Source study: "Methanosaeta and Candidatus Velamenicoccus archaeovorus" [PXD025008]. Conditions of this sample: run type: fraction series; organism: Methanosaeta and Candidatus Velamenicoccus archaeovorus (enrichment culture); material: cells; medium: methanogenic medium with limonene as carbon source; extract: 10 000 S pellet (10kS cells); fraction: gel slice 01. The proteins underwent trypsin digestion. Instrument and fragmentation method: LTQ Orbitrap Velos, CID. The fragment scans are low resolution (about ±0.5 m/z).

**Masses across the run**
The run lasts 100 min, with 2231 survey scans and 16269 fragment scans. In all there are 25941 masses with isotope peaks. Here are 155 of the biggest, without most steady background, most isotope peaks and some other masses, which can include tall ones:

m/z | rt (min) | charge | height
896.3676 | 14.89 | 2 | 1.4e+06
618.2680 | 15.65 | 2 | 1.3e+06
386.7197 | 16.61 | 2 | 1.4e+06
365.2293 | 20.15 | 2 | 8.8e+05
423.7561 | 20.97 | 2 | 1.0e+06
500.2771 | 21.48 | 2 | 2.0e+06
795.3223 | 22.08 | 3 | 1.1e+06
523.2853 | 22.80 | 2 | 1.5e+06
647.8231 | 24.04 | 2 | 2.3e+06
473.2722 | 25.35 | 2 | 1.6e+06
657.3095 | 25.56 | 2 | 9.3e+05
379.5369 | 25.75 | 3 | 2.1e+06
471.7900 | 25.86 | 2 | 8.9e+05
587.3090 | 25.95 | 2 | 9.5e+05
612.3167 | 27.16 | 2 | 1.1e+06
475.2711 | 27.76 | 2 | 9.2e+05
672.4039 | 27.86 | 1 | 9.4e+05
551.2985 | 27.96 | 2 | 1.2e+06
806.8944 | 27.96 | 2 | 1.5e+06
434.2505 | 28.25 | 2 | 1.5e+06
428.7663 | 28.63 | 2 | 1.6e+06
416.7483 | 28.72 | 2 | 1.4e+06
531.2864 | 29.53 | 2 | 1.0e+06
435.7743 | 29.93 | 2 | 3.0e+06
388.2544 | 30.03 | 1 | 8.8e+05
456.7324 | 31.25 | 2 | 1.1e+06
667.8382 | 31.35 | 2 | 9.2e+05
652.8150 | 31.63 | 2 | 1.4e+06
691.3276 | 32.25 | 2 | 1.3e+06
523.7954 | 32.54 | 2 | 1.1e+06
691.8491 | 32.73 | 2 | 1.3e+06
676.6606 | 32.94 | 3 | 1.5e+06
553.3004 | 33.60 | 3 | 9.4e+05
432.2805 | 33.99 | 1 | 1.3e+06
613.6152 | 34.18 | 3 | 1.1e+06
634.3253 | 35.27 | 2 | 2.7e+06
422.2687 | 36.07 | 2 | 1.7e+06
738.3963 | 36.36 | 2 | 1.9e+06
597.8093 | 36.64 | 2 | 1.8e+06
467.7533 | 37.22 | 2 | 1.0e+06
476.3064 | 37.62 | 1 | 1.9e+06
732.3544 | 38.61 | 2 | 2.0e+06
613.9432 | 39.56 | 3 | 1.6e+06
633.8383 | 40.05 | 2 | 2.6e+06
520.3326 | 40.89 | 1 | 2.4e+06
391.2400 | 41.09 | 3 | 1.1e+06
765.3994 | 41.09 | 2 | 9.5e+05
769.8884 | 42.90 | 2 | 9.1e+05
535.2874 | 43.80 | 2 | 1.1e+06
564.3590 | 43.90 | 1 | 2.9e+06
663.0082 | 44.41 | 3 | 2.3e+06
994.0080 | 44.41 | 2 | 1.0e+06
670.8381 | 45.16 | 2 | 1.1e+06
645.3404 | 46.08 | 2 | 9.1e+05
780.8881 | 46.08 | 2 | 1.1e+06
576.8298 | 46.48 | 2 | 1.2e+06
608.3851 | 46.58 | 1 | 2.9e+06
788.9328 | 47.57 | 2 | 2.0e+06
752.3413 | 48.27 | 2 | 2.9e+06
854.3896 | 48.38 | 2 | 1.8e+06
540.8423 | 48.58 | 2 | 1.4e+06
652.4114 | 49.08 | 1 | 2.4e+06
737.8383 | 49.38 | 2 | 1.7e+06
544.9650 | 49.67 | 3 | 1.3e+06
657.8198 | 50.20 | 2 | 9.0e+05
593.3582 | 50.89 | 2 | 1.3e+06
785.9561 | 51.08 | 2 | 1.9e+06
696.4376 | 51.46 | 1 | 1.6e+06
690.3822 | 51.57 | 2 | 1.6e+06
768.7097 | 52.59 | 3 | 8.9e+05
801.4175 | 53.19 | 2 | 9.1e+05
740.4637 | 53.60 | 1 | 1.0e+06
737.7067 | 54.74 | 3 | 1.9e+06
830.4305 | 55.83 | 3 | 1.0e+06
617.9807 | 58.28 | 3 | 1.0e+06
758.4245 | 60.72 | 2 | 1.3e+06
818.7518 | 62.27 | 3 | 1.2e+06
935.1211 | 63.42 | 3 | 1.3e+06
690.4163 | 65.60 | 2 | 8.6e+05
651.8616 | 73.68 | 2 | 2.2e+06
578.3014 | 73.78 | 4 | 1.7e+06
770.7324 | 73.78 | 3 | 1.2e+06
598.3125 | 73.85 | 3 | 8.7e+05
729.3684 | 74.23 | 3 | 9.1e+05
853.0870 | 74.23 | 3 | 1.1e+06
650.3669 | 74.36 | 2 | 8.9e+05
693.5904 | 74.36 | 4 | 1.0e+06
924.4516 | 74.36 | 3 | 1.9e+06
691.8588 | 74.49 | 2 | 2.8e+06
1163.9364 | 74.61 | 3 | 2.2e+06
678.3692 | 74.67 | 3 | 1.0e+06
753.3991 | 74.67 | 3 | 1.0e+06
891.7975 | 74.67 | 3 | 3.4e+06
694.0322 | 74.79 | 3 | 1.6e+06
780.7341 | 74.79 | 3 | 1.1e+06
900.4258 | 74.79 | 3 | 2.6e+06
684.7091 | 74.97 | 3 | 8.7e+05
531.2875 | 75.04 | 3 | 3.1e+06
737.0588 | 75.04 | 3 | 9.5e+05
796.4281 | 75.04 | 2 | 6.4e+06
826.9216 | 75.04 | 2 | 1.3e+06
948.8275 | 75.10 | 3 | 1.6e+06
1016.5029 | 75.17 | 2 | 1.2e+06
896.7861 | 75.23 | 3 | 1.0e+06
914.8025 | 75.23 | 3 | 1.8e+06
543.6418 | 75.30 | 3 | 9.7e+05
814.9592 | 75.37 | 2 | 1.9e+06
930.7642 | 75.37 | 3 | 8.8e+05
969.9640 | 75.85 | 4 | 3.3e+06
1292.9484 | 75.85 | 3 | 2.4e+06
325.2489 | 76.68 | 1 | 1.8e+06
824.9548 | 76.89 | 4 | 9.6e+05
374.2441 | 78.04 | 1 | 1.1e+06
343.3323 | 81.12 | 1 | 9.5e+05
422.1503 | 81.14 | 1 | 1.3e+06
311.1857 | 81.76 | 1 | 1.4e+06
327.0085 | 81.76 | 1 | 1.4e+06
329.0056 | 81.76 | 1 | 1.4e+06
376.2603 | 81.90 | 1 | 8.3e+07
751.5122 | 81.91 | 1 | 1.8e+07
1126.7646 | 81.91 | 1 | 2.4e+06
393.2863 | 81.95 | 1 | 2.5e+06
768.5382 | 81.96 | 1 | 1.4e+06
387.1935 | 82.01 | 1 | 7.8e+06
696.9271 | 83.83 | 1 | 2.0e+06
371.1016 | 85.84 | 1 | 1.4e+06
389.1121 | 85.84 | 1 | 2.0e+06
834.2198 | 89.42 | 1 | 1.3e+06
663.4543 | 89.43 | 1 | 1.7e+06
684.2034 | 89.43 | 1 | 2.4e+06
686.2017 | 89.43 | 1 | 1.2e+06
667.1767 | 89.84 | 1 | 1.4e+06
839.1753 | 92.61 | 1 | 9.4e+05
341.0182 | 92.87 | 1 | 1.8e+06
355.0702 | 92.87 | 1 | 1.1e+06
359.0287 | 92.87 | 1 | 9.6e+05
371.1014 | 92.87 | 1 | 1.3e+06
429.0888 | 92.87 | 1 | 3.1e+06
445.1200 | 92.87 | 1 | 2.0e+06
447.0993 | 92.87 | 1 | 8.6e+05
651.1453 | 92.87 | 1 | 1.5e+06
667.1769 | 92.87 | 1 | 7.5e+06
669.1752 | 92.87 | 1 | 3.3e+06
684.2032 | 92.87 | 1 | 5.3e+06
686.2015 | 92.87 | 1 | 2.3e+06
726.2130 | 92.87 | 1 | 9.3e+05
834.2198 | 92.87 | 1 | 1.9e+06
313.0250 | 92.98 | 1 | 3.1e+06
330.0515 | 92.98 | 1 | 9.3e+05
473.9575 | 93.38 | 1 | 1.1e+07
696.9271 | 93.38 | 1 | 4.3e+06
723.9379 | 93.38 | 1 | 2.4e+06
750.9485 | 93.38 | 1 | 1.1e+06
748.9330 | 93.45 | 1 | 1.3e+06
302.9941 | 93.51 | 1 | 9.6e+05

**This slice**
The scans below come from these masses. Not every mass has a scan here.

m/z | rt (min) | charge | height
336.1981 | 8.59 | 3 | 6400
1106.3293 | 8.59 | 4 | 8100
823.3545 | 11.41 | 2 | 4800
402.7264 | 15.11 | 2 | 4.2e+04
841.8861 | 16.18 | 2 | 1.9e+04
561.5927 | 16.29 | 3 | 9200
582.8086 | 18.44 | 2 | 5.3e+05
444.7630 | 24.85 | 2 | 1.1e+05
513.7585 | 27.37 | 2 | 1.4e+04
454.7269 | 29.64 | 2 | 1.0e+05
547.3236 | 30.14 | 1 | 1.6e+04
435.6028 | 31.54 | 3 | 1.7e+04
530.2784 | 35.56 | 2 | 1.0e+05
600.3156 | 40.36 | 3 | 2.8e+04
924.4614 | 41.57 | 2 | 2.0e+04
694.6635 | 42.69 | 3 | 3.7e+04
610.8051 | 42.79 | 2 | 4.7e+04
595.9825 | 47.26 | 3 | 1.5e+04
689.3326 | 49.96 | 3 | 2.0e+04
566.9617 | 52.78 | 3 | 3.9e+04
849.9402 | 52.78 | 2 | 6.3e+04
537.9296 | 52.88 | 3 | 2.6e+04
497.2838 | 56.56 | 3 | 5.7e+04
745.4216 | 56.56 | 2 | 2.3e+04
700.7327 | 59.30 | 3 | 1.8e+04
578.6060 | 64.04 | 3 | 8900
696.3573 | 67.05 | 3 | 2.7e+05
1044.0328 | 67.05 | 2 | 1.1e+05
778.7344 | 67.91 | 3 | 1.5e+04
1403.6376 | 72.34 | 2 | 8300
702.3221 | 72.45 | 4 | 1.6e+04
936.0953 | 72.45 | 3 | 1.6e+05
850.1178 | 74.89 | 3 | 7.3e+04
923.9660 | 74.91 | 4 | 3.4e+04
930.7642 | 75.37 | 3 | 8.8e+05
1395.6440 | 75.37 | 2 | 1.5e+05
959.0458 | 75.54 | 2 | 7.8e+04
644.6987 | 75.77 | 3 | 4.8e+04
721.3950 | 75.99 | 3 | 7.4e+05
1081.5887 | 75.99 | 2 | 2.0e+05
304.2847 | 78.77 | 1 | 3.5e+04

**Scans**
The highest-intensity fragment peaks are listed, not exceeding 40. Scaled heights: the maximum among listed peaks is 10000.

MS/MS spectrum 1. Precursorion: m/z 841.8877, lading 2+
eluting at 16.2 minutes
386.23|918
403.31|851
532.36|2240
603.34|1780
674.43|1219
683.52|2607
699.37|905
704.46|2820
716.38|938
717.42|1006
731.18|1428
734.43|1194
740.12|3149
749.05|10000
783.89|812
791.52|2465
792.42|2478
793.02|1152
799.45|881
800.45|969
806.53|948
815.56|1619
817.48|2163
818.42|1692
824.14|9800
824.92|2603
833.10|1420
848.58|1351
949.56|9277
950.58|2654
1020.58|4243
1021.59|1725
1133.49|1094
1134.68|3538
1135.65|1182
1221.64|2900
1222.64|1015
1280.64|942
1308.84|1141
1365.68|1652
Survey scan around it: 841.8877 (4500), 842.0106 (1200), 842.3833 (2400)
Marked peaks: y3 +QQK 403.31, y4 +E 532.36, y5 +A 603.34, y6 +T 704.46, y7 +S 791.52, y8 +G 848.58, y9 +T 949.56, y10 +A 1020.58, y11 +N 1134.68, y12 +S 1221.64, y13 +S 1308.84, y14 +G 1365.68, y14(2+) 683.52, y15(2+) +M 749.05, y16(2+) +S 792.42, b8 734.43, b14 1280.64, y3-NH3 386.23, y14-H2O(2+) 674.43, y15-H2O(2+) 740.12, b8-H2O 716.38, b8-NH3 717.42, b9-H2O 817.48, b13-H2O 1133.49, p-H2O(2+) 833.10, y9+i 950.58, y10+i 1021.59, y11+i 1135.65, y12+i 1222.64
Possible identities: {"VSMGSSNATGSTAEQQK": "very strong"}

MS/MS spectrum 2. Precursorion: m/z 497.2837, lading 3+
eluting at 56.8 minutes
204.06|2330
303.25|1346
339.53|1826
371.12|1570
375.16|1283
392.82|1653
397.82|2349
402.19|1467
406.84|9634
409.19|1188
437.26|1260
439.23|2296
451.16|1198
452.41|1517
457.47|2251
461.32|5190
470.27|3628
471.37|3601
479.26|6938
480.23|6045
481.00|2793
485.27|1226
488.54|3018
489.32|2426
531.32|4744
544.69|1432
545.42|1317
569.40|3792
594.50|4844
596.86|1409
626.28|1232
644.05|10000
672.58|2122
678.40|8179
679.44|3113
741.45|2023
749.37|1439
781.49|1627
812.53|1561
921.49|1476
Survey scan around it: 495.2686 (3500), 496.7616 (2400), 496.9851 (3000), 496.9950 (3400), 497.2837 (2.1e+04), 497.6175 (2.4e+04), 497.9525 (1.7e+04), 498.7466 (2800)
Marked peaks: y2 +GK 204.06, y3 +V 303.25, y4 +V 402.19, y5 +E 531.32, y6 +F 678.40, y7 +A 749.37, y7(2+) 375.16, y9 +GD 921.49, y9(2+) 461.32, b4 470.27, b5 +V 569.40, b6 +G 626.28, b7 +D 741.45, b7(2+) 371.12, b8 +A 812.53, b8(2+) 406.84, b10(2+) +FE 544.69, b11(2+) +V 594.50, b12(2+) +V 644.05, b13(2+) +G 672.58, b8-H2O(2+) 397.82, y9-H2O(2+) or b4-H2O 452.41, y6+i 679.44
Possible identities: {"RLSLVGDAFEVVGK": "very strong"}

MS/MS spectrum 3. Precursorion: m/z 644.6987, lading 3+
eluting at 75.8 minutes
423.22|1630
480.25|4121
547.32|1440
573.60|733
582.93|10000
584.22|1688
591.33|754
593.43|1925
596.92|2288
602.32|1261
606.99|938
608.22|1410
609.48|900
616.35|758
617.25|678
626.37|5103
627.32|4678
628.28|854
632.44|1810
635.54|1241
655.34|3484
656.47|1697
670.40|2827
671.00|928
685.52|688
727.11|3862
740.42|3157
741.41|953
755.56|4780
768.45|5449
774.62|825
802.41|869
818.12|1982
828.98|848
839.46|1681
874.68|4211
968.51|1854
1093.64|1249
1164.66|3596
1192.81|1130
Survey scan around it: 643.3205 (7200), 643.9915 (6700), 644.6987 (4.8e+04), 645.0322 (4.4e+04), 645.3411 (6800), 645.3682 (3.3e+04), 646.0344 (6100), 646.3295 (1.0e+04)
Marked peaks: y3 +FEK 423.22, y4 +G 480.25, y5 +L 593.43, y6 +F 740.42, y7 +V 839.46, y8 +E 968.51, y10 +PV 1164.66, y10(2+) 582.93, y15(2+) 774.62, y16(2+) +S 818.12, y17(2+) +I 874.68, b7 584.22, b8 +A 655.34, b9 +L 768.45, b12 +PVE 1093.64, b12(2+) 547.32, b13 +V 1192.81, b13(2+) 596.92, b14(2+) +F 670.40, b15(2+) +L 727.11, b16(2+) +G 755.56, b17(2+) +F 828.98, b8+i 656.47, y6+i 741.41
Possible identities: {"LAISGAAALPVEVFLGFEK": "very strong"}

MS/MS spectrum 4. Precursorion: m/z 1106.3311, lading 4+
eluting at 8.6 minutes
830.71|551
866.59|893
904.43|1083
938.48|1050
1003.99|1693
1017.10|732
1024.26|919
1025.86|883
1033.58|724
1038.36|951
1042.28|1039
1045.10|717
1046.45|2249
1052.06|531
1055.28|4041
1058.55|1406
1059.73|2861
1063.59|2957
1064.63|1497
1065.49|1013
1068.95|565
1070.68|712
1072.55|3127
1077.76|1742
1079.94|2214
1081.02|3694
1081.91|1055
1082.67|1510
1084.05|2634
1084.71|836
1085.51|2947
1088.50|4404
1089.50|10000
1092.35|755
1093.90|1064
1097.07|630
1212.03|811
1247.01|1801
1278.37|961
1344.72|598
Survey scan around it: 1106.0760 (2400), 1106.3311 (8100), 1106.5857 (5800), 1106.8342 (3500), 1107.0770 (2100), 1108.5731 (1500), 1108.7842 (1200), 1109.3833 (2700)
Marked peaks: nothing assigned
Possible identities: no reliable match

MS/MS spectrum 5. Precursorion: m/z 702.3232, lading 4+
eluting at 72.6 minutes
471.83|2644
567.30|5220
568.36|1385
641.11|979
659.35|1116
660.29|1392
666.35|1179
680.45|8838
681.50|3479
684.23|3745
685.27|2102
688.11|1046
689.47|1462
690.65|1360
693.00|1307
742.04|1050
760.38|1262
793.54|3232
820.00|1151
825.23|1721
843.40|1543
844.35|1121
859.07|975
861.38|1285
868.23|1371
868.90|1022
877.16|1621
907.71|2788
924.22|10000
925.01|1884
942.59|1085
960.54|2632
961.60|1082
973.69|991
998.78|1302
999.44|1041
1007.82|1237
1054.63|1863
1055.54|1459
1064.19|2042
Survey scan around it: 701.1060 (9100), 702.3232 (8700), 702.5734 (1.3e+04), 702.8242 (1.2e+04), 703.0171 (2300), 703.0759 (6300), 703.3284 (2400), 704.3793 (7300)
Marked peaks: y5 567.30, y6 +I 680.45, y7 +I 793.54, y8 +N 907.71, y9 +F 1054.63, y16(2+) 924.22, y17(2+) +V 973.69, b6 659.35, b7 +T 760.38, b8 +T 861.38, b9 +V 960.54, b16(2+) 877.16, b19(2+) +FNI 1064.19, b8-H2O 843.40, y5+i 568.36, y6+i 681.50, b9+i 961.60, y9+i 1055.54
Possible identities: {"VSNQDDTTVNDM[+15.9949]SEEAFNIIYASVK": "strong"}

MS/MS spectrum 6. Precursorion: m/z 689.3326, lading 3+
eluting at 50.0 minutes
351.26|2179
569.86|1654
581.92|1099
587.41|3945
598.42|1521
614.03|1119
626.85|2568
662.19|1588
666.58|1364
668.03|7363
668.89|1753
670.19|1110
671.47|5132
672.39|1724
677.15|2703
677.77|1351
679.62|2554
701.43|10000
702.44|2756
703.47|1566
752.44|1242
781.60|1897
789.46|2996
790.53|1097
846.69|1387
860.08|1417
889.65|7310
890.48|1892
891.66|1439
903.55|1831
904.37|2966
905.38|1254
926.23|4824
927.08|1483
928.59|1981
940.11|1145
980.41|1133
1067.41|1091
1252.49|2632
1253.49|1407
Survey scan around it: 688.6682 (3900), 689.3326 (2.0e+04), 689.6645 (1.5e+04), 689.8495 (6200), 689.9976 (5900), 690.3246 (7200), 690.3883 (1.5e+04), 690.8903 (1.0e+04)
Marked peaks: y6 701.43, y6(2+) 351.26, y9 +GGI 928.59, y11(2+) +YA 581.92, b6 789.46, b7 +D 904.37, b8 +Y 1067.41, b9(2+) +A 569.86, b10(2+) +G 598.42, b11 +G 1252.49, b11(2+) 626.85, y5-NH3 587.41, y6+i 702.44, b6+i 790.53, b7+i 905.38, b11+i 1253.49
Possible identities: {"HFM[+15.9949]EDLDYAGGIPAVMKR": "strong"}

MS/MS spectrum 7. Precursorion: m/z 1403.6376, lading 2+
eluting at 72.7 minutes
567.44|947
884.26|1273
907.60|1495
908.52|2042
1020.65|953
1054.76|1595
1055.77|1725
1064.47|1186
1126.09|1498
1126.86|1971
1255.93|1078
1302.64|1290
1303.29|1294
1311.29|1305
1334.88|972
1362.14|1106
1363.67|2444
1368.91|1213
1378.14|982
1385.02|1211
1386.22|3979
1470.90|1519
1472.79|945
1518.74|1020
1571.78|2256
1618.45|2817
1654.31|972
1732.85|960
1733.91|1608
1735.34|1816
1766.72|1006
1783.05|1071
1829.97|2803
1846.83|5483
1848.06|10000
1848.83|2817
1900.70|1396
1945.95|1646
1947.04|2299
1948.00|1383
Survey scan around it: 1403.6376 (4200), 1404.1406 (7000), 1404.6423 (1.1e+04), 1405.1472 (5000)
The same neutral mass as scan 5, in a different charge state and at about the same time. Recurring here: scan 5's y5, y8 and y9.
Marked peaks: y5 567.44, y8 +NII 907.60, y9 +F 1054.76, y13 1470.90, y15 +DM[+15.9949] 1732.85, y16 +N 1846.83, y17 +V 1945.95, y16-NH3 1829.97, y17+i 1947.04
Possible identities: {"VSNQDDTTVNDM[+15.9949]SEEAFNIIYASVK": "strong"}

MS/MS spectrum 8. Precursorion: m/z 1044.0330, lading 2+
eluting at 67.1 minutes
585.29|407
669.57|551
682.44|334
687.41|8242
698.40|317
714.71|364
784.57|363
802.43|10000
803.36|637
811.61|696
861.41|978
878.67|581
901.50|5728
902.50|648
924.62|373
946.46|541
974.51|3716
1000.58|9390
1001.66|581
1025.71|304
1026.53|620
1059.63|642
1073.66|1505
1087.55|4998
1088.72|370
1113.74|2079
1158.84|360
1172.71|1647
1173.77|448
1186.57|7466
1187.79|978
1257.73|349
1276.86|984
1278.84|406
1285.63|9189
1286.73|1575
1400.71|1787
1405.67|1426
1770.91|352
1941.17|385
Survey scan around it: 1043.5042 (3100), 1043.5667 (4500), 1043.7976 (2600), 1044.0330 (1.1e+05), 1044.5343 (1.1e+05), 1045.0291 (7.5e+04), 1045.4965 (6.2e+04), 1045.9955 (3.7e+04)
Marked peaks: y7 687.41, y8 +D 802.43, y9 +V 901.50, y10 +V 1000.58, y11 +I 1113.74, y12 +Y 1276.86, y13 +E 1405.67, b5 682.44, b6 +E 811.61, b7 +Y 974.51, b8 +I 1087.55, b9 +V 1186.57, b10 +V 1285.63, b11 +D 1400.71, b15 1770.91, b17 +GL 1941.17, a7 946.46, a8 1059.63, a10 1257.73, y8+i 803.36, y9+i 902.50, y10+i 1001.66, b8+i 1088.72, b10+i 1286.73
Possible identities: {"IIYYEEYIVVDPGDTGLK": "very strong"}

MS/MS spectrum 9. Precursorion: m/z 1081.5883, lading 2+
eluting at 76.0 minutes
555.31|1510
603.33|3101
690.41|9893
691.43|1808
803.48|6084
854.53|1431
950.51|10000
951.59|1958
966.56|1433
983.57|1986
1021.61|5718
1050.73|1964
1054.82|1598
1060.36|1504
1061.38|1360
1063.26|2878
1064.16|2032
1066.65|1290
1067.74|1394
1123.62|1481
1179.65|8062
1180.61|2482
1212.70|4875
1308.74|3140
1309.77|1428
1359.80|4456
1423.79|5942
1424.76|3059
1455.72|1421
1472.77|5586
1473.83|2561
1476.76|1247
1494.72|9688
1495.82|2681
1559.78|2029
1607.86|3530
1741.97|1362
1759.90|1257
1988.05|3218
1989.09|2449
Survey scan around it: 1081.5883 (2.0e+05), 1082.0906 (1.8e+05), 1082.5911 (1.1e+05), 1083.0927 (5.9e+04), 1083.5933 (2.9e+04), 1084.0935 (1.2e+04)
Marked peaks: y5 603.33, y6 +S 690.41, y7 +L 803.48, y8 +F 950.51, y9 +A 1021.61, y11 +TG 1179.65, y12 +E 1308.74, y13 +D 1423.79, y14 +A 1494.72, y15 +L 1607.86, b5 555.31, b8 +LAD 854.53, b9 +E 983.57, b12 +TGA 1212.70, b13 +F 1359.80, b14 +L 1472.77, b15 +S 1559.78, b17 +SL 1759.90, b19 +EV 1988.05, y14-H2O 1476.76, b9-NH3 966.56, b10-H2O 1066.65, b11-H2O 1123.62, b14-NH3 1455.72, b17-H2O 1741.97, y6+i 691.43, y8+i 951.59, y11+i 1180.61, y12+i 1309.77, y13+i 1424.76, b14+i 1473.83, y14+i 1495.82, b19+i 1989.09
Possible identities: {"IITNLLADETGAFLSSLEVR": "very strong"}

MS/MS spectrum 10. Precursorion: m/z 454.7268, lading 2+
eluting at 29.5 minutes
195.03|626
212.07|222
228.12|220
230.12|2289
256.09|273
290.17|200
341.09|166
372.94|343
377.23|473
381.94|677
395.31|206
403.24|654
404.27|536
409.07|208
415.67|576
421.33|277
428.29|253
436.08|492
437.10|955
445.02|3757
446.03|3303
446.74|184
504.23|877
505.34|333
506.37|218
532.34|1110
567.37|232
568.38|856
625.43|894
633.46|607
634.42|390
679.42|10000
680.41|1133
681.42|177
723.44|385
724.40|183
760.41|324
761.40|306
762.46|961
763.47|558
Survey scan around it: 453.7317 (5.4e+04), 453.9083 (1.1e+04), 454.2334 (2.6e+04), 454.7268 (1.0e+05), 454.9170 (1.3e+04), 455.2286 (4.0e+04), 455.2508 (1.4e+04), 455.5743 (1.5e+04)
Marked peaks: y2 +DR 290.17, y3 +L 403.24, y4 +E 532.34, y5 +F 679.42, b2 +TQ 230.12, b3 +F 377.23, b2-H2O 212.07, y5+i 680.41
Possible identities: {"TQFELDR": "very strong"}

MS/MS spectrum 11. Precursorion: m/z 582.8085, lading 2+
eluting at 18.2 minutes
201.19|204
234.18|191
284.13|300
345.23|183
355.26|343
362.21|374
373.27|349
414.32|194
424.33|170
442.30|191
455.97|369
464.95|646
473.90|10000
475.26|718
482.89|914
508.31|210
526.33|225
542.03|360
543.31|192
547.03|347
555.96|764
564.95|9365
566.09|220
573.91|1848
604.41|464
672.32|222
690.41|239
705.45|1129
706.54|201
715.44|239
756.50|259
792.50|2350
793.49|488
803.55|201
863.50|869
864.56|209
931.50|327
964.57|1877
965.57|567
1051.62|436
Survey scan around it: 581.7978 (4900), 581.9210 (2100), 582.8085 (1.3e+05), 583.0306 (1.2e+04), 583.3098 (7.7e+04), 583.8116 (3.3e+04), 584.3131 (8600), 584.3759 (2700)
Marked peaks: y2 +SK 234.18, y3 +Q 362.21, y4 +I 475.26, y5 +E 604.41, y6 +T 705.45, y7 +S 792.50, y8 +A 863.50, y9 +T 964.57, y9(2+) 482.89, y10 +S 1051.62, y10(2+) 526.33, b2 +IS 201.19, b4 +TA 373.27, b7 +STE 690.41, b8 +I 803.55, b9 +Q 931.50, y9-H2O(2+) 473.90, b3-H2O 284.13, b4-H2O 355.26, b5-H2O 442.30, b6-H2O 543.31, b7-H2O 672.32, p-H2O(2+) 573.91, y6+i 706.54, y7+i 793.49, y8+i 864.56, y9+i 965.57
Possible identities: {"ISTASTEIQSK": "very strong"}

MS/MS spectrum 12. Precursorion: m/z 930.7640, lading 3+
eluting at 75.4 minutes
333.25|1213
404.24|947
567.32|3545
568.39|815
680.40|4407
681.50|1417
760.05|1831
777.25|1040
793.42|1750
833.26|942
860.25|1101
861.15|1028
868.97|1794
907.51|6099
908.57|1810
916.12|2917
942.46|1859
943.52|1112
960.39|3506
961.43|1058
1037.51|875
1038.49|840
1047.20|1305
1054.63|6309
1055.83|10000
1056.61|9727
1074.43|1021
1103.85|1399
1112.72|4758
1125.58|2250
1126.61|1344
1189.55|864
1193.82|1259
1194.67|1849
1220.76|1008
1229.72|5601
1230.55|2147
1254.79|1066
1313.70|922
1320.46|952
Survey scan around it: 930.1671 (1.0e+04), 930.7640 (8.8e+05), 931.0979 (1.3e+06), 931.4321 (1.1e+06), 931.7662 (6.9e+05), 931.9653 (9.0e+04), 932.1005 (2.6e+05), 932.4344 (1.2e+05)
Compared with scan 7, this peptide measures about 15.99 Da lighter. Shared peaks include scan 7's y5, y8 and y9.
Marked peaks: y3 +SVK 333.25, y4 +A 404.24, y5 +Y 567.32, y6 +I 680.40, y7 +I 793.42, y8 +N 907.51, y9 +F 1054.63, y10 +A 1125.58, y11 +E 1254.79, y16(2+) 916.12, b9 960.39, b10 +N 1074.43, b11 +D 1189.55, b12 +M 1320.46, b16(2+) 868.97, b19(2+) +FNI 1055.83, b20(2+) +I 1112.72, b22(2+) +YA 1229.72, y9-NH3 1037.51, b19-H2O(2+) 1047.20, b22-H2O(2+) 1220.76, b24-H2O(2+) 1313.70, b15(2+) or a8 833.26, b17(2+) or b9-H2O 942.46, y5+i 568.39, y6+i 681.50, y8+i 908.57, b9+i 961.43, y10+i 1126.61
Possible identities: {"VSNQDDTTVNDMSEEAFNIIYASVK": "very strong"}

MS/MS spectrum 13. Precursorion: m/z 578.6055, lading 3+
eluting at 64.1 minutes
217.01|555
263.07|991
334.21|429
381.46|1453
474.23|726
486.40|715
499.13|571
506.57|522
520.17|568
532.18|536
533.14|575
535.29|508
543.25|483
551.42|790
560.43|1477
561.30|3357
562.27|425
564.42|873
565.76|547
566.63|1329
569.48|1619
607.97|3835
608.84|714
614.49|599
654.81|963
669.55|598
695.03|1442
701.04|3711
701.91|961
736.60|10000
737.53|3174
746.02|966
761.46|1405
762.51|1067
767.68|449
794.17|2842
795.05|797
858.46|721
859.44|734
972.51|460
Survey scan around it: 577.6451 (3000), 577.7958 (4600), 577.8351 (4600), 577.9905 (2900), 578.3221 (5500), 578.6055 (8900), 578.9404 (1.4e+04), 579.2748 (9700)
Marked peaks: y5 614.49, y9(2+) 564.42, y10(2+) +S 607.97, y11(2+) +W 701.04, y12(2+) +A 736.60, b2 +FD 263.07, b3 +A 334.21, b4 +W 520.17, b7 +SDH 859.44, y7-NH3 858.46, y13(2+) or b13(2+) 794.17
Possible identities: {"FDAWSDHFNPAIWK": "very strong"}

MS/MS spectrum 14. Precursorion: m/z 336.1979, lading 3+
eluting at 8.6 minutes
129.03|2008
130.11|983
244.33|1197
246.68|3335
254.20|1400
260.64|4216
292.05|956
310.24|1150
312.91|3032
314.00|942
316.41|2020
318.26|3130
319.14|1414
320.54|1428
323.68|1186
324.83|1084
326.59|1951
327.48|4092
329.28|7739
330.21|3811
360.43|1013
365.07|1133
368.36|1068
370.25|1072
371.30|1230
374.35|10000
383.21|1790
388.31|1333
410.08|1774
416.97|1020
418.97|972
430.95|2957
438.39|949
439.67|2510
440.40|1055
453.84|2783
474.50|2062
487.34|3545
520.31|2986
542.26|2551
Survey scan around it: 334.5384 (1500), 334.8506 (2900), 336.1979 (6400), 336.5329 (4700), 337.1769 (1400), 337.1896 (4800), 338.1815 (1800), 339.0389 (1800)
Marked peaks: y3 +QLK 388.31, y4 +V 487.34, y4(2+) 244.33, y5(2+) +H 312.91, b2 +RP 254.20, b3 +E 383.21, b4 +H 520.31, b4(2+) 260.64, b5(2+) +V 310.24, b6(2+) +Q 374.35, b7(2+) +L 430.95, y3-H2O 370.25, y3-NH3 371.30
Possible identities: {"RPEHVQLK": "very strong"}

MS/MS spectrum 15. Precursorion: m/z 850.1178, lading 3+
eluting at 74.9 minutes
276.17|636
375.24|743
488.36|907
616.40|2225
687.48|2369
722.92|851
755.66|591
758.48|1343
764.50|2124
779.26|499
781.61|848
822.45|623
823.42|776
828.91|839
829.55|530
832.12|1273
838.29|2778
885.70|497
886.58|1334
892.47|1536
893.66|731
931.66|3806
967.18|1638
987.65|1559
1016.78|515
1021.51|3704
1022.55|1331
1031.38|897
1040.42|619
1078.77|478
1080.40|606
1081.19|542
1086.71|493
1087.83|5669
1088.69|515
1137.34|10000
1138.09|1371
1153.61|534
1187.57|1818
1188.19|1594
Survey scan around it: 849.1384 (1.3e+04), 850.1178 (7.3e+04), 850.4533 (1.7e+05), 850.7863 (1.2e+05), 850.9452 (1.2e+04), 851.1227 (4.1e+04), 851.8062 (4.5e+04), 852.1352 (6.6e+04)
Marked peaks: y3 +VTR 375.24, y4 +L 488.36, y6 +AQ 687.48, y7 +A 758.48, y8 +Q 886.58, y9 +T 987.65, y10 +V 1086.71, y15(2+) 764.50, y16(2+) +E 828.91, y17(2+) +L 885.70, y19(2+) +VY 1016.78, b8 892.47, b9 +E 1021.51, b15(2+) 781.61, b16(2+) +T 832.12, b18(2+) +QA 931.66, b20(2+) +AQ 1031.38, b21(2+) +L 1087.83, b23(2+) +VT 1187.57, y15-H2O(2+) 755.66, b14-H2O(2+) 722.92, b21-H2O(2+) 1078.77, y5 or b6 616.40, y18(2+) or b19(2+) 967.18, y21(2+) or b22(2+) 1137.34, b8+i 893.66, b9+i 1022.55
Possible identities: {"AFGIQVYLEPGESAVTQAAQLVTR": "very strong"}

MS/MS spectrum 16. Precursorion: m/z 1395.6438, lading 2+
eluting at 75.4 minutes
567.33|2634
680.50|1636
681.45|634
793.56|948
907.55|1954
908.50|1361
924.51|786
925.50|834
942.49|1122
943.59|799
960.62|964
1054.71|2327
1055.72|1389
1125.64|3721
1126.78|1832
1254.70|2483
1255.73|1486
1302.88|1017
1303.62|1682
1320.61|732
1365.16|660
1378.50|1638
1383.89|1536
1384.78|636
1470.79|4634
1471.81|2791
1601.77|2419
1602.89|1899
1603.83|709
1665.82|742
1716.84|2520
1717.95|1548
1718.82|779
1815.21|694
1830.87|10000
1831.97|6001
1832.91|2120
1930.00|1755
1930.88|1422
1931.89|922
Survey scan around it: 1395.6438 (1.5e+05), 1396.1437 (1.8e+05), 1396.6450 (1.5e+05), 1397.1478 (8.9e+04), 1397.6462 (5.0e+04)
Same neutral mass as scan 12, in a different charge state and at about the same time. Recurring here: scan 12's b12, y5, y6, y7, y8, y9, y10 and y11.
Marked peaks: y5 567.33, y6 +I 680.50, y7 +I 793.56, y8 +N 907.55, y9 +F 1054.71, y10 +A 1125.64, y11 +E 1254.70, y12 +E 1383.89, y13 +S 1470.79, y14 +M 1601.77, y15 +D 1716.84, y16 +N 1830.87, y17 +V 1930.00, y23(2+) 1302.88, b9 960.62, b12 +NDM 1320.61, b15 +SEE 1665.82, b9-H2O 942.49, b12-NH3 1303.62, y6+i 681.45, y8+i 908.50, b9-H2O+i 943.59, y9+i 1055.72, y10+i 1126.78, y11+i 1255.73, y12+i 1384.78, y13+i 1471.81, y14+i 1602.89, y15+i 1717.95, y16+i 1831.97, y17+i 1930.88
Possible identities: {"VSNQDDTTVNDMSEEAFNIIYASVK": "very strong"}

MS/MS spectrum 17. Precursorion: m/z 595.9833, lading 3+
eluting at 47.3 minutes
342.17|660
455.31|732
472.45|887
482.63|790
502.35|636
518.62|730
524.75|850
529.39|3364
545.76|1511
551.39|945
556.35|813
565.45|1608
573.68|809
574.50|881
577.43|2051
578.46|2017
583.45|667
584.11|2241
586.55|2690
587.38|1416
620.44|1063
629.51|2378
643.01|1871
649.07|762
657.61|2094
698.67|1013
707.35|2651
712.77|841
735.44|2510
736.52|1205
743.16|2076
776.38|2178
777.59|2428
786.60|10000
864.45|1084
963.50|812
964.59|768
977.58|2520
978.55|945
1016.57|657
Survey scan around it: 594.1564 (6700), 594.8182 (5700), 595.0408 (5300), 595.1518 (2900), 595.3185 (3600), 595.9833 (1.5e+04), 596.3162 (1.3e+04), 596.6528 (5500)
Marked peaks: y4 472.45, y5 +G 529.39, y6 +Q 657.61, y12(2+) 643.01, y14(2+) +AE 743.16, y15(2+) +S 786.60, b5 502.35, b10 1016.57, b11(2+) +L 565.45, b12(2+) +Q 629.51, y4-NH3 455.31, y11-H2O(2+) 583.45, b12-H2O(2+) 620.44, b13-H2O(2+) 649.07
Possible identities: {"DVSAETGKIDLQGPLSR": "very strong"}

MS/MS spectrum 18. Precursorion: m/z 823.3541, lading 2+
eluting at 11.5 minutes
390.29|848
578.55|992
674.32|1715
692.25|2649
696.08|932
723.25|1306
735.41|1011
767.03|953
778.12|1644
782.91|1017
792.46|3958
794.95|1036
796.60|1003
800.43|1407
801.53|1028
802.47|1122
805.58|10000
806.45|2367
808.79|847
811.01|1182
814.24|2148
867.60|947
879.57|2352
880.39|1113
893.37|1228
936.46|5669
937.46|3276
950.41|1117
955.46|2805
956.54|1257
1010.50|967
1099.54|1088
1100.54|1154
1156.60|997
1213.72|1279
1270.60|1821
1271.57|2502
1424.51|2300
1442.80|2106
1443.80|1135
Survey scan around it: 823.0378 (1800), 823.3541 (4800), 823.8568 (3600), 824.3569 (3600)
Marked peaks: y4 390.29, y9 735.41, y10 +G 792.46, y11 +S 879.57, y12 +G 936.46, y13 +Y 1099.54, y14 +G 1156.60, y15 +G 1213.72, y16 +G 1270.60, y18(2+) +SS 723.25, y20(2+) +GS 794.95, b19 1442.80, b9-H2O 692.25, b12-H2O 893.37, b13-H2O 950.41, y11+i 880.39, y12+i 937.46, b19+i 1443.80
Possible identities: {"GGSSSGGGYGSGGGGSSSVKG": "very strong"}

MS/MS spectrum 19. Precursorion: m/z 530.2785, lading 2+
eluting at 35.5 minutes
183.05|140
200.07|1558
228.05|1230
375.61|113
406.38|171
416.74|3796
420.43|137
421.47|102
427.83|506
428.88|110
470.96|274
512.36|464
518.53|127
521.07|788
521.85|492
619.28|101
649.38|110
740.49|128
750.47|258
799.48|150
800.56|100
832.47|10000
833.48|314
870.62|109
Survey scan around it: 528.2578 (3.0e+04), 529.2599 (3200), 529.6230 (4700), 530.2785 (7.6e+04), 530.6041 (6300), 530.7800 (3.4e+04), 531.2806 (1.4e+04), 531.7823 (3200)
Marked peaks: y8 832.47, y8(2+) 416.74, b2 +NI 228.05, a2 200.07, p-H2O(2+) 521.07, y8+i 833.48
Possible identities: {"NIPLADASMK": "weak"}

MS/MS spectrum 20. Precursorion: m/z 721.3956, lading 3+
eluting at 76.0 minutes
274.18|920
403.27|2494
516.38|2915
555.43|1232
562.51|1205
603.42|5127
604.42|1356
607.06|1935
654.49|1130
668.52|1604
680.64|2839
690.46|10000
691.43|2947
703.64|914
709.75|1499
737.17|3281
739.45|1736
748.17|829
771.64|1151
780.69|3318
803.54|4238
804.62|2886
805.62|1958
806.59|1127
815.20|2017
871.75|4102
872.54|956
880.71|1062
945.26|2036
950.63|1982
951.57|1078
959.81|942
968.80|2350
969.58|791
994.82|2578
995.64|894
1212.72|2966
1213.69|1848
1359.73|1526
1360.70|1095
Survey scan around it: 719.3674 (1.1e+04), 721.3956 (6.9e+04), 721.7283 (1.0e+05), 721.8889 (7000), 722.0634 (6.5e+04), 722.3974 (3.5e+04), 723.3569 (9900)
The same neutral mass as scan 9, in a different charge state and at about the same time. Shared peaks include that scan's b5, b12, b13, y5, y6, y7 and y8.
Marked peaks: y2 +VR 274.18, y3 +E 403.27, y4 +L 516.38, y5 +S 603.42, y6 +S 690.46, y7 +L 803.54, y8 +F 950.63, y14(2+) 748.17, y18(2+) 968.80, b5 555.43, b6 +L 668.52, b12 1212.72, b12(2+) 607.06, b13 +F 1359.73, b13(2+) 680.64, b14(2+) +L 737.17, b15(2+) +S 780.69, b17(2+) +SL 880.71, b18(2+) +E 945.26, b19(2+) +V 994.82, y13-H2O(2+) 703.64, y18-H2O(2+) 959.81, b11-H2O(2+) 562.51, b15-H2O(2+) 771.64, b16-H2O(2+) 815.20, b17-H2O(2+) 871.75, y5+i 604.42, y6+i 691.43, y8+i 951.57, b12+i 1213.69, b13+i 1360.70
Possible identities: {"IITNLLADETGAFLSSLEVR": "very strong"}

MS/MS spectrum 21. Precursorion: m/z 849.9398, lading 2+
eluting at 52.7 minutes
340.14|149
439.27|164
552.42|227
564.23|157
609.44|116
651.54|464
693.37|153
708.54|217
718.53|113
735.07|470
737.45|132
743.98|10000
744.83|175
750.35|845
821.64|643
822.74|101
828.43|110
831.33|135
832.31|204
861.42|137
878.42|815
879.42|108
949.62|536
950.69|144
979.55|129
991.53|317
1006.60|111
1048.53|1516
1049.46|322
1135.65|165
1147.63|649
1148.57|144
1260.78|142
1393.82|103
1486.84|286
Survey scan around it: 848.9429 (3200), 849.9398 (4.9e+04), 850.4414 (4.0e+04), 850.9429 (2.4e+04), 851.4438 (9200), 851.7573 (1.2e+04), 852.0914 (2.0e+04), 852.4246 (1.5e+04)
Marked peaks: y5 693.37, y6 +G 750.35, y7 +Q 878.42, y8 +I 991.53, y9 +G 1048.53, y10 +V 1147.63, y13 +PEI 1486.84, y13(2+) 743.98, b5 552.42, b6 +V 651.54, b7 +G 708.54, b8 +I 821.64, b9 +Q 949.62, b13 1393.82, y13-H2O(2+) 735.07, b8+i 822.74, y7+i 879.42, b9+i 950.69, y9+i 1049.46, y10+i 1148.57
Possible identities: {"IVPEIVGIQGEEEMR": "very strong"}

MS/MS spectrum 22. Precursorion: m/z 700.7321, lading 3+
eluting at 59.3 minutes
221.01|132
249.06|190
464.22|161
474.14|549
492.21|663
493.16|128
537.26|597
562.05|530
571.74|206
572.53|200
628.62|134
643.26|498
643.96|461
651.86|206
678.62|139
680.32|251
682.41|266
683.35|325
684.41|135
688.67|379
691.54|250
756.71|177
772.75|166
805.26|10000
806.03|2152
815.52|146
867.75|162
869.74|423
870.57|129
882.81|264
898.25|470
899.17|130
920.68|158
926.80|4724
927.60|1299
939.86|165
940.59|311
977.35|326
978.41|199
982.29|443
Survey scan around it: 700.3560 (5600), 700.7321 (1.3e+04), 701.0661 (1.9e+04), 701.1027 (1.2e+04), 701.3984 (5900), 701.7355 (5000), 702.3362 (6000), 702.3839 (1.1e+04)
Marked peaks: y11(2+) 562.05, y12(2+) +Y 643.26, y15(2+) +PLL 805.26, y15(3+) 537.26, y16(2+) +E 869.74, y17(2+) +G 898.25, y18(2+) +G 926.80, y19(3+) +T 651.86, b5 492.21, y7-NH3 682.41, b5-H2O 474.14, b5+i 493.16
Possible identities: {"FTGGEPLLYPGLRPAVLTAK": "strong"}

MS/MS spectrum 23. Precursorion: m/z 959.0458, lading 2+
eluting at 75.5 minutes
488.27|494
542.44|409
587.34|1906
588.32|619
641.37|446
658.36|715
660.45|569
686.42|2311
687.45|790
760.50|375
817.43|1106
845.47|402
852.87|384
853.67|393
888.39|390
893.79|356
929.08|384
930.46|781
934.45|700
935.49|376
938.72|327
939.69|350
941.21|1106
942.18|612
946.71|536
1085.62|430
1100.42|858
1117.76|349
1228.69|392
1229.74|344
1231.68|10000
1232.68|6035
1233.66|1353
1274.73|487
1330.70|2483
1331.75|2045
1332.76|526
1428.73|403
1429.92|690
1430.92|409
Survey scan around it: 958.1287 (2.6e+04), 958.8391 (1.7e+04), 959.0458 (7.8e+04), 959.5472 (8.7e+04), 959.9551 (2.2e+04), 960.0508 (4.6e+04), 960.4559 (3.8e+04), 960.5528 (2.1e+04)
Marked peaks: y8 934.45, y11 +PSL 1231.68, y13 +VV 1429.92, y16(2+) +FGA 852.87, b5 488.27, b7 +VV 686.42, a7 658.36, y5 or b6 587.34, y12 or b13 1330.70, b7+i 687.45, y8+i 935.49, y11+i 1232.68, y13+i 1430.92
Possible identities: {"LVFGAVVPSLEAFALVER": "strong"}

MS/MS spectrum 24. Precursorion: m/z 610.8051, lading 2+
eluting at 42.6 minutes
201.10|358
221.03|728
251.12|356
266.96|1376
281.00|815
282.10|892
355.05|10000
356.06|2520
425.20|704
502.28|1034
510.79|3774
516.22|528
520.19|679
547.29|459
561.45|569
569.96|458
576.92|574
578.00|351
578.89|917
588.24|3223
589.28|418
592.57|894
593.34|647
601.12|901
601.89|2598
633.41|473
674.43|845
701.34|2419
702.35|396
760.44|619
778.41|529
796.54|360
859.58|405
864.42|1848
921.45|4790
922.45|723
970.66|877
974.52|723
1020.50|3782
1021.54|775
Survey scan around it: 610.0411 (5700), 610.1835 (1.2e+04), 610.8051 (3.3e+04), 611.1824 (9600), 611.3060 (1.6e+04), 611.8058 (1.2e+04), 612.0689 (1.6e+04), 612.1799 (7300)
Marked peaks: y3 +M[+15.9949]MK 425.20, y4 +Y 588.24, y5 +I 701.34, y6 +Y 864.42, y7 +G 921.45, y8 +V 1020.50, y8(2+) 510.79, y9(2+) +T 561.45, b2 +VT 201.10, b5 +VGY 520.19, b6 +I 633.41, b7 +Y 796.54, b3-H2O 282.10, b5-H2O 502.28, b7-H2O 778.41, p-H2O(2+) 601.89, y4+i 589.28, y5+i 702.35, y7+i 922.45, y8+i 1021.54
Possible identities: {"VTVGYIYM[+15.9949]MK": "weak", "VTVGYIYMM[+15.9949]K": "weak"}

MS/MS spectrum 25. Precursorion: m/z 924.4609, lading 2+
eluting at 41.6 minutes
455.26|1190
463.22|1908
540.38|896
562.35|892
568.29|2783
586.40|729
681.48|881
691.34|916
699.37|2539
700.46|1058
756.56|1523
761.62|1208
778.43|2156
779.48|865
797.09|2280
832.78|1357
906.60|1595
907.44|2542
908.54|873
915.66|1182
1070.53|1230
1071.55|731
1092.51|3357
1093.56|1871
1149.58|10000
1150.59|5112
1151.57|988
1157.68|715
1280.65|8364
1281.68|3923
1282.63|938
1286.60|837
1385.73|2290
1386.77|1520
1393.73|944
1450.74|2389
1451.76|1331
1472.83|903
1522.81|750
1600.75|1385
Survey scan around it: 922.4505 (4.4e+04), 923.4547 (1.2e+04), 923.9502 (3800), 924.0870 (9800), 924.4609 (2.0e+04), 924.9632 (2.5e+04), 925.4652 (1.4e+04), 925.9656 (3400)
Marked peaks: y5 463.22, y6 +V 562.35, y7 +E 691.34, y8 +S 778.43, y9 +E 907.44, y11 +GQ 1092.51, y12 +G 1149.58, y13 +M 1280.65, y14 +I 1393.73, y15 +G 1450.74, y16(2+) +A 761.62, y17(2+) +A 797.09, b6 455.26, b7 +I 568.29, b8 +M 699.37, b9 +G 756.56, b12 +GQE 1070.53, b13 +S 1157.68, b14 +E 1286.60, b15 +V 1385.73, b16 +S 1472.83, b18 +GA 1600.75, b8-H2O 681.48, a7 540.38, p-H2O(2+) 915.66, b8+i 700.46, y8+i 779.48, y9+i 908.54, b12+i 1071.55, y11+i 1093.56, y12+i 1150.59, y13+i 1281.68, b15+i 1386.77, y15+i 1451.76
Possible identities: {"ALAAAGIMGGQESEVSGATK": "very strong"}

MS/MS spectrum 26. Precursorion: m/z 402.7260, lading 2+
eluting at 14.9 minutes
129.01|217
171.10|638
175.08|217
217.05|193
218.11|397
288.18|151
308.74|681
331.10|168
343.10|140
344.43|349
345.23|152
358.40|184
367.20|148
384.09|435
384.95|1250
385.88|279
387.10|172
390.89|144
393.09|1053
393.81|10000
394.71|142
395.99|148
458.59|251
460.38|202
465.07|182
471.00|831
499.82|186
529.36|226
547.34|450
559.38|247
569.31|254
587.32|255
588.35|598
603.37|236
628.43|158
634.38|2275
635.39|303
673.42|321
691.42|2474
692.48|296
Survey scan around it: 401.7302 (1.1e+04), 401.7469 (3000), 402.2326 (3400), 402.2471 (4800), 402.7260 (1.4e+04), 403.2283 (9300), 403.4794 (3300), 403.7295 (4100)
Marked peaks: y2 +AK 218.11, y4 +LE 460.38, y5 +S 547.34, y6 +S 634.38, y7 +G 691.42, b2 +IG 171.10, b6 587.32, y5-H2O 529.36, y7-H2O 673.42, b6-H2O 569.31, a6 559.38, p-H2O(2+) 393.81, y6+i 635.39, y7+i 692.48
Possible identities: {"IGSSLEAK": "strong"}

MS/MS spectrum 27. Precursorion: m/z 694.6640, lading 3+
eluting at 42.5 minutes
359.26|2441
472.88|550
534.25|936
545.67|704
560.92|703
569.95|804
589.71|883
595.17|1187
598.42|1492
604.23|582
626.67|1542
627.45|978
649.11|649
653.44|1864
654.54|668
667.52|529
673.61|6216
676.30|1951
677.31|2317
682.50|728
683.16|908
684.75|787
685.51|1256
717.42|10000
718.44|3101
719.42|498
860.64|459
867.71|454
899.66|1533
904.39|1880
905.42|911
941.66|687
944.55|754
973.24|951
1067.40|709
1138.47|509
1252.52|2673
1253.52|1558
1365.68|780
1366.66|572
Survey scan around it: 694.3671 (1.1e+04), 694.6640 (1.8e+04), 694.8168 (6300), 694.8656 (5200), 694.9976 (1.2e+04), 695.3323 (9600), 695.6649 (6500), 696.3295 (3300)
Relative to scan 6, this peptide measures about 15.99 Da heavier. Recurring here: that scan's b7, b8, b9(2+), b10(2+), b11 and b11(2+). Shifted by that mass, divided by the ion's charge: scan 6's y6 to 717.42, y6(2+) to 359.26, y9 to 944.55.
Marked peaks: y6 717.42, y6(2+) 359.26, y9 +GGI 944.55, y9(2+) 472.88, y16(2+) 899.66, y17(2+) +F 973.24, y17(3+) 649.11, b5 676.30, b7 +LD 904.39, b8 +Y 1067.40, b8(2+) 534.25, b9 +A 1138.47, b9(2+) 569.95, b10(2+) +G 598.42, b11 +G 1252.52, b11(2+) 626.67, b12 +I 1365.68, b12(2+) 683.16, b9-H2O(2+) 560.92, y6+i 718.44, b7+i 905.42, b11+i 1253.52, b12+i 1366.66
Possible identities: {"HFM[+15.9949]EDLDYAGGIPAVM[+15.9949]KR": "very strong"}

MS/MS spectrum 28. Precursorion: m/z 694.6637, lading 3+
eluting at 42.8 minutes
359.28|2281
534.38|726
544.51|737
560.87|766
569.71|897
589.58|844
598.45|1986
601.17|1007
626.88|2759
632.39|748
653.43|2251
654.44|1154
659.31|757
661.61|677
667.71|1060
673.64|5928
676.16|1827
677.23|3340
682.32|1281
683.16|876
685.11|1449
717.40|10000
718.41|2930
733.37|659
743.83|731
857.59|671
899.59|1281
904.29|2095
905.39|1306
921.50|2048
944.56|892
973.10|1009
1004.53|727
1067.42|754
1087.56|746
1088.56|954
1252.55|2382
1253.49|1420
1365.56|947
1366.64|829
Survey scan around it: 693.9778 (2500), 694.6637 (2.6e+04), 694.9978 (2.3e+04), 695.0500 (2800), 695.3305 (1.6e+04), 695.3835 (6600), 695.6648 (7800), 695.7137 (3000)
Same precursor as scan 27 and at about the same time. Recurring here: scan 27's b11, b11(2+), b12, y6, y6(2+), y9, y16(2+) and y17(2+).
Marked peaks: y6 717.40, y6(2+) 359.28, y9 +GGI 944.56, y16(2+) 899.59, y17(2+) +F 973.10, b5 676.16, b7 +LD 904.29, b8 +Y 1067.42, b8(2+) 534.38, b9(2+) +A 569.71, b10(2+) +G 598.45, b11 +G 1252.55, b11(2+) 626.88, b12 +I 1365.56, b9-H2O(2+) 560.87, y6+i 718.41, b7+i 905.39, b11+i 1253.49, b12+i 1366.64
Possible identities: {"HFM[+15.9949]EDLDYAGGIPAVM[+15.9949]KR": "very strong"}

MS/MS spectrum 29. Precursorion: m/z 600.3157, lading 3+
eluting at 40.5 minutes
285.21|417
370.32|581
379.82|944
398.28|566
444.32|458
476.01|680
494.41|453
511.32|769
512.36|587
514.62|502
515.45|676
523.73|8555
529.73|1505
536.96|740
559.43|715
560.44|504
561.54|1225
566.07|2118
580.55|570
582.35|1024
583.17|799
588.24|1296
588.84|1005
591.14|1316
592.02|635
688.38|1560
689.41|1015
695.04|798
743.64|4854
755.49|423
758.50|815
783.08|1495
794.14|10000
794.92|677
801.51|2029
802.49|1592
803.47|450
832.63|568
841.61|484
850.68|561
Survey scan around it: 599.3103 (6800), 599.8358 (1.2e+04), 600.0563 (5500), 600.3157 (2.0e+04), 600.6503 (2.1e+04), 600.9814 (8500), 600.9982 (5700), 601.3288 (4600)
Marked peaks: y7 758.50, y7(2+) 379.82, y13(2+) 695.04, y14(2+) +P 743.64, y15(2+) +T 794.14, y15(3+) 529.73, y16(2+) +L 850.68, b6 582.35, y15-H2O(3+) 523.73
Possible identities: {"VLTPNGGESWPIGTKDK": "strong"}

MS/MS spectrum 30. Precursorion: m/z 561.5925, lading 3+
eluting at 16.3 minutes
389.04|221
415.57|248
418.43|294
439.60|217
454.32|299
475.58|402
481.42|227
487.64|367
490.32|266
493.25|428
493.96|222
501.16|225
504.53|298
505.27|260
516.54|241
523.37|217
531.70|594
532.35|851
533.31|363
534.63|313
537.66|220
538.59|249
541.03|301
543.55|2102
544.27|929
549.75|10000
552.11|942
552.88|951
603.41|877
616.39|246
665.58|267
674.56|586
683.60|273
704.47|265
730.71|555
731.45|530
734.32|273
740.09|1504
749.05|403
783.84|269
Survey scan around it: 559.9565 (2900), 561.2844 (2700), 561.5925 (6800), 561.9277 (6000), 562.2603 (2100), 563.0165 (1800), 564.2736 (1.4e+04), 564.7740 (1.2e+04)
Same neutral mass as scan 1, at another charge and at about the same time. Recurring here: that scan's b8, y4, y5 and y6.
Marked peaks: y4 532.35, y5 +A 603.41, y6 +T 704.47, b8 734.32, y15-H2O(2+) 740.09, y4+i 533.31
Possible identities: {"VSMGSSNATGSTAEQQK": "strong"}

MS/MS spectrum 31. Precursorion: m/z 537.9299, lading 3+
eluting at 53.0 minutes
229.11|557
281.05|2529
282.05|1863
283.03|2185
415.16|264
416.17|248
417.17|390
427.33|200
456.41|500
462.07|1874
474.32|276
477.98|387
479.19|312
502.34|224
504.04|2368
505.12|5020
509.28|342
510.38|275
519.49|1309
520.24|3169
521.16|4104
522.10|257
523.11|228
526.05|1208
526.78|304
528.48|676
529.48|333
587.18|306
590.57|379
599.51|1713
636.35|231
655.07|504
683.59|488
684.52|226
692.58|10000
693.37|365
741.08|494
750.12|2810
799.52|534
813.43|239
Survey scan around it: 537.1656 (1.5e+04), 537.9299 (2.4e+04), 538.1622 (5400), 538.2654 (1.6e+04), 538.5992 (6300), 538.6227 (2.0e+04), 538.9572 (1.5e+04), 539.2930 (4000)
Marked peaks: y4 474.32, y8(2+) 477.98, y10(2+) +EN 599.51, y11(2+) +W 692.58, y11(3+) 462.07, y12(2+) +D 750.12, b2 +LD 229.11, b3 +W 415.16, y9-H2O(2+) or b4-H2O 526.05
Possible identities: {"LDWENTEHLALDR": "very strong"}

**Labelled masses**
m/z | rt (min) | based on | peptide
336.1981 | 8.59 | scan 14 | RPEHVQLK
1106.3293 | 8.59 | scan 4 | unassigned
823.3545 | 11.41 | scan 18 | GGSSSGGGYGSGGGGSSSVKG
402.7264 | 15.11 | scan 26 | IGSSLEAK
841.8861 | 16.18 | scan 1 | VSMGSSNATGSTAEQQK
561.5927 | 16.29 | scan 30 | VSMGSSNATGSTAEQQK
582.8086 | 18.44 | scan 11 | ISTASTEIQSK
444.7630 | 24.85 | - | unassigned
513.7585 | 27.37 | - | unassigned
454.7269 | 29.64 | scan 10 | TQFELDR
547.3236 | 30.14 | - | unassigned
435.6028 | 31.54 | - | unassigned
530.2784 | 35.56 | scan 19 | NIPLADASMK (uncertain)
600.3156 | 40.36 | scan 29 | VLTPNGGESWPIGTKDK
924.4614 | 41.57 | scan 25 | ALAAAGIMGGQESEVSGATK
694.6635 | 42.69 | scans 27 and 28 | HFM[+15.9949]EDLDYAGGIPAVM[+15.9949]KR
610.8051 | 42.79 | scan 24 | VTVGYIYM[+15.9949]MK (site uncertain)
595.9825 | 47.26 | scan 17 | DVSAETGKIDLQGPLSR
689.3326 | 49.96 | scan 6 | HFM[+15.9949]EDLDYAGGIPAVMKR
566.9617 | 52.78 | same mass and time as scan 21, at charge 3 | IVPEIVGIQGEEEMR
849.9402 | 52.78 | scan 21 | IVPEIVGIQGEEEMR
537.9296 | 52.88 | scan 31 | LDWENTEHLALDR
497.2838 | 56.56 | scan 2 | RLSLVGDAFEVVGK
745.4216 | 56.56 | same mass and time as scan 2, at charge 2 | RLSLVGDAFEVVGK
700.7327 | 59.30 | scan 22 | FTGGEPLLYPGLRPAVLTAK
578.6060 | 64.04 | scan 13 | FDAWSDHFNPAIWK
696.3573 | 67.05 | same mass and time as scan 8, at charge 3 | IIYYEEYIVVDPGDTGLK
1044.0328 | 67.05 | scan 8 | IIYYEEYIVVDPGDTGLK
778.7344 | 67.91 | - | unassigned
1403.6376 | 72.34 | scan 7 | VSNQDDTTVNDM[+15.9949]SEEAFNIIYASVK
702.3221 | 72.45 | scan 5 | VSNQDDTTVNDM[+15.9949]SEEAFNIIYASVK
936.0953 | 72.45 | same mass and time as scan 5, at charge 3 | VSNQDDTTVNDM[+15.9949]SEEAFNIIYASVK
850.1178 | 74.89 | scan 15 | AFGIQVYLEPGESAVTQAAQLVTR
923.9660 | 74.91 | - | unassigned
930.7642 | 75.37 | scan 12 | VSNQDDTTVNDMSEEAFNIIYASVK
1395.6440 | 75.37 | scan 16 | VSNQDDTTVNDMSEEAFNIIYASVK
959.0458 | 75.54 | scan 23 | LVFGAVVPSLEAFALVER
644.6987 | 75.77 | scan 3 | LAISGAAALPVEVFLGFEK
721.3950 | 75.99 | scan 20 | IITNLLADETGAFLSSLEVR
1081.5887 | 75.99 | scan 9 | IITNLLADETGAFLSSLEVR
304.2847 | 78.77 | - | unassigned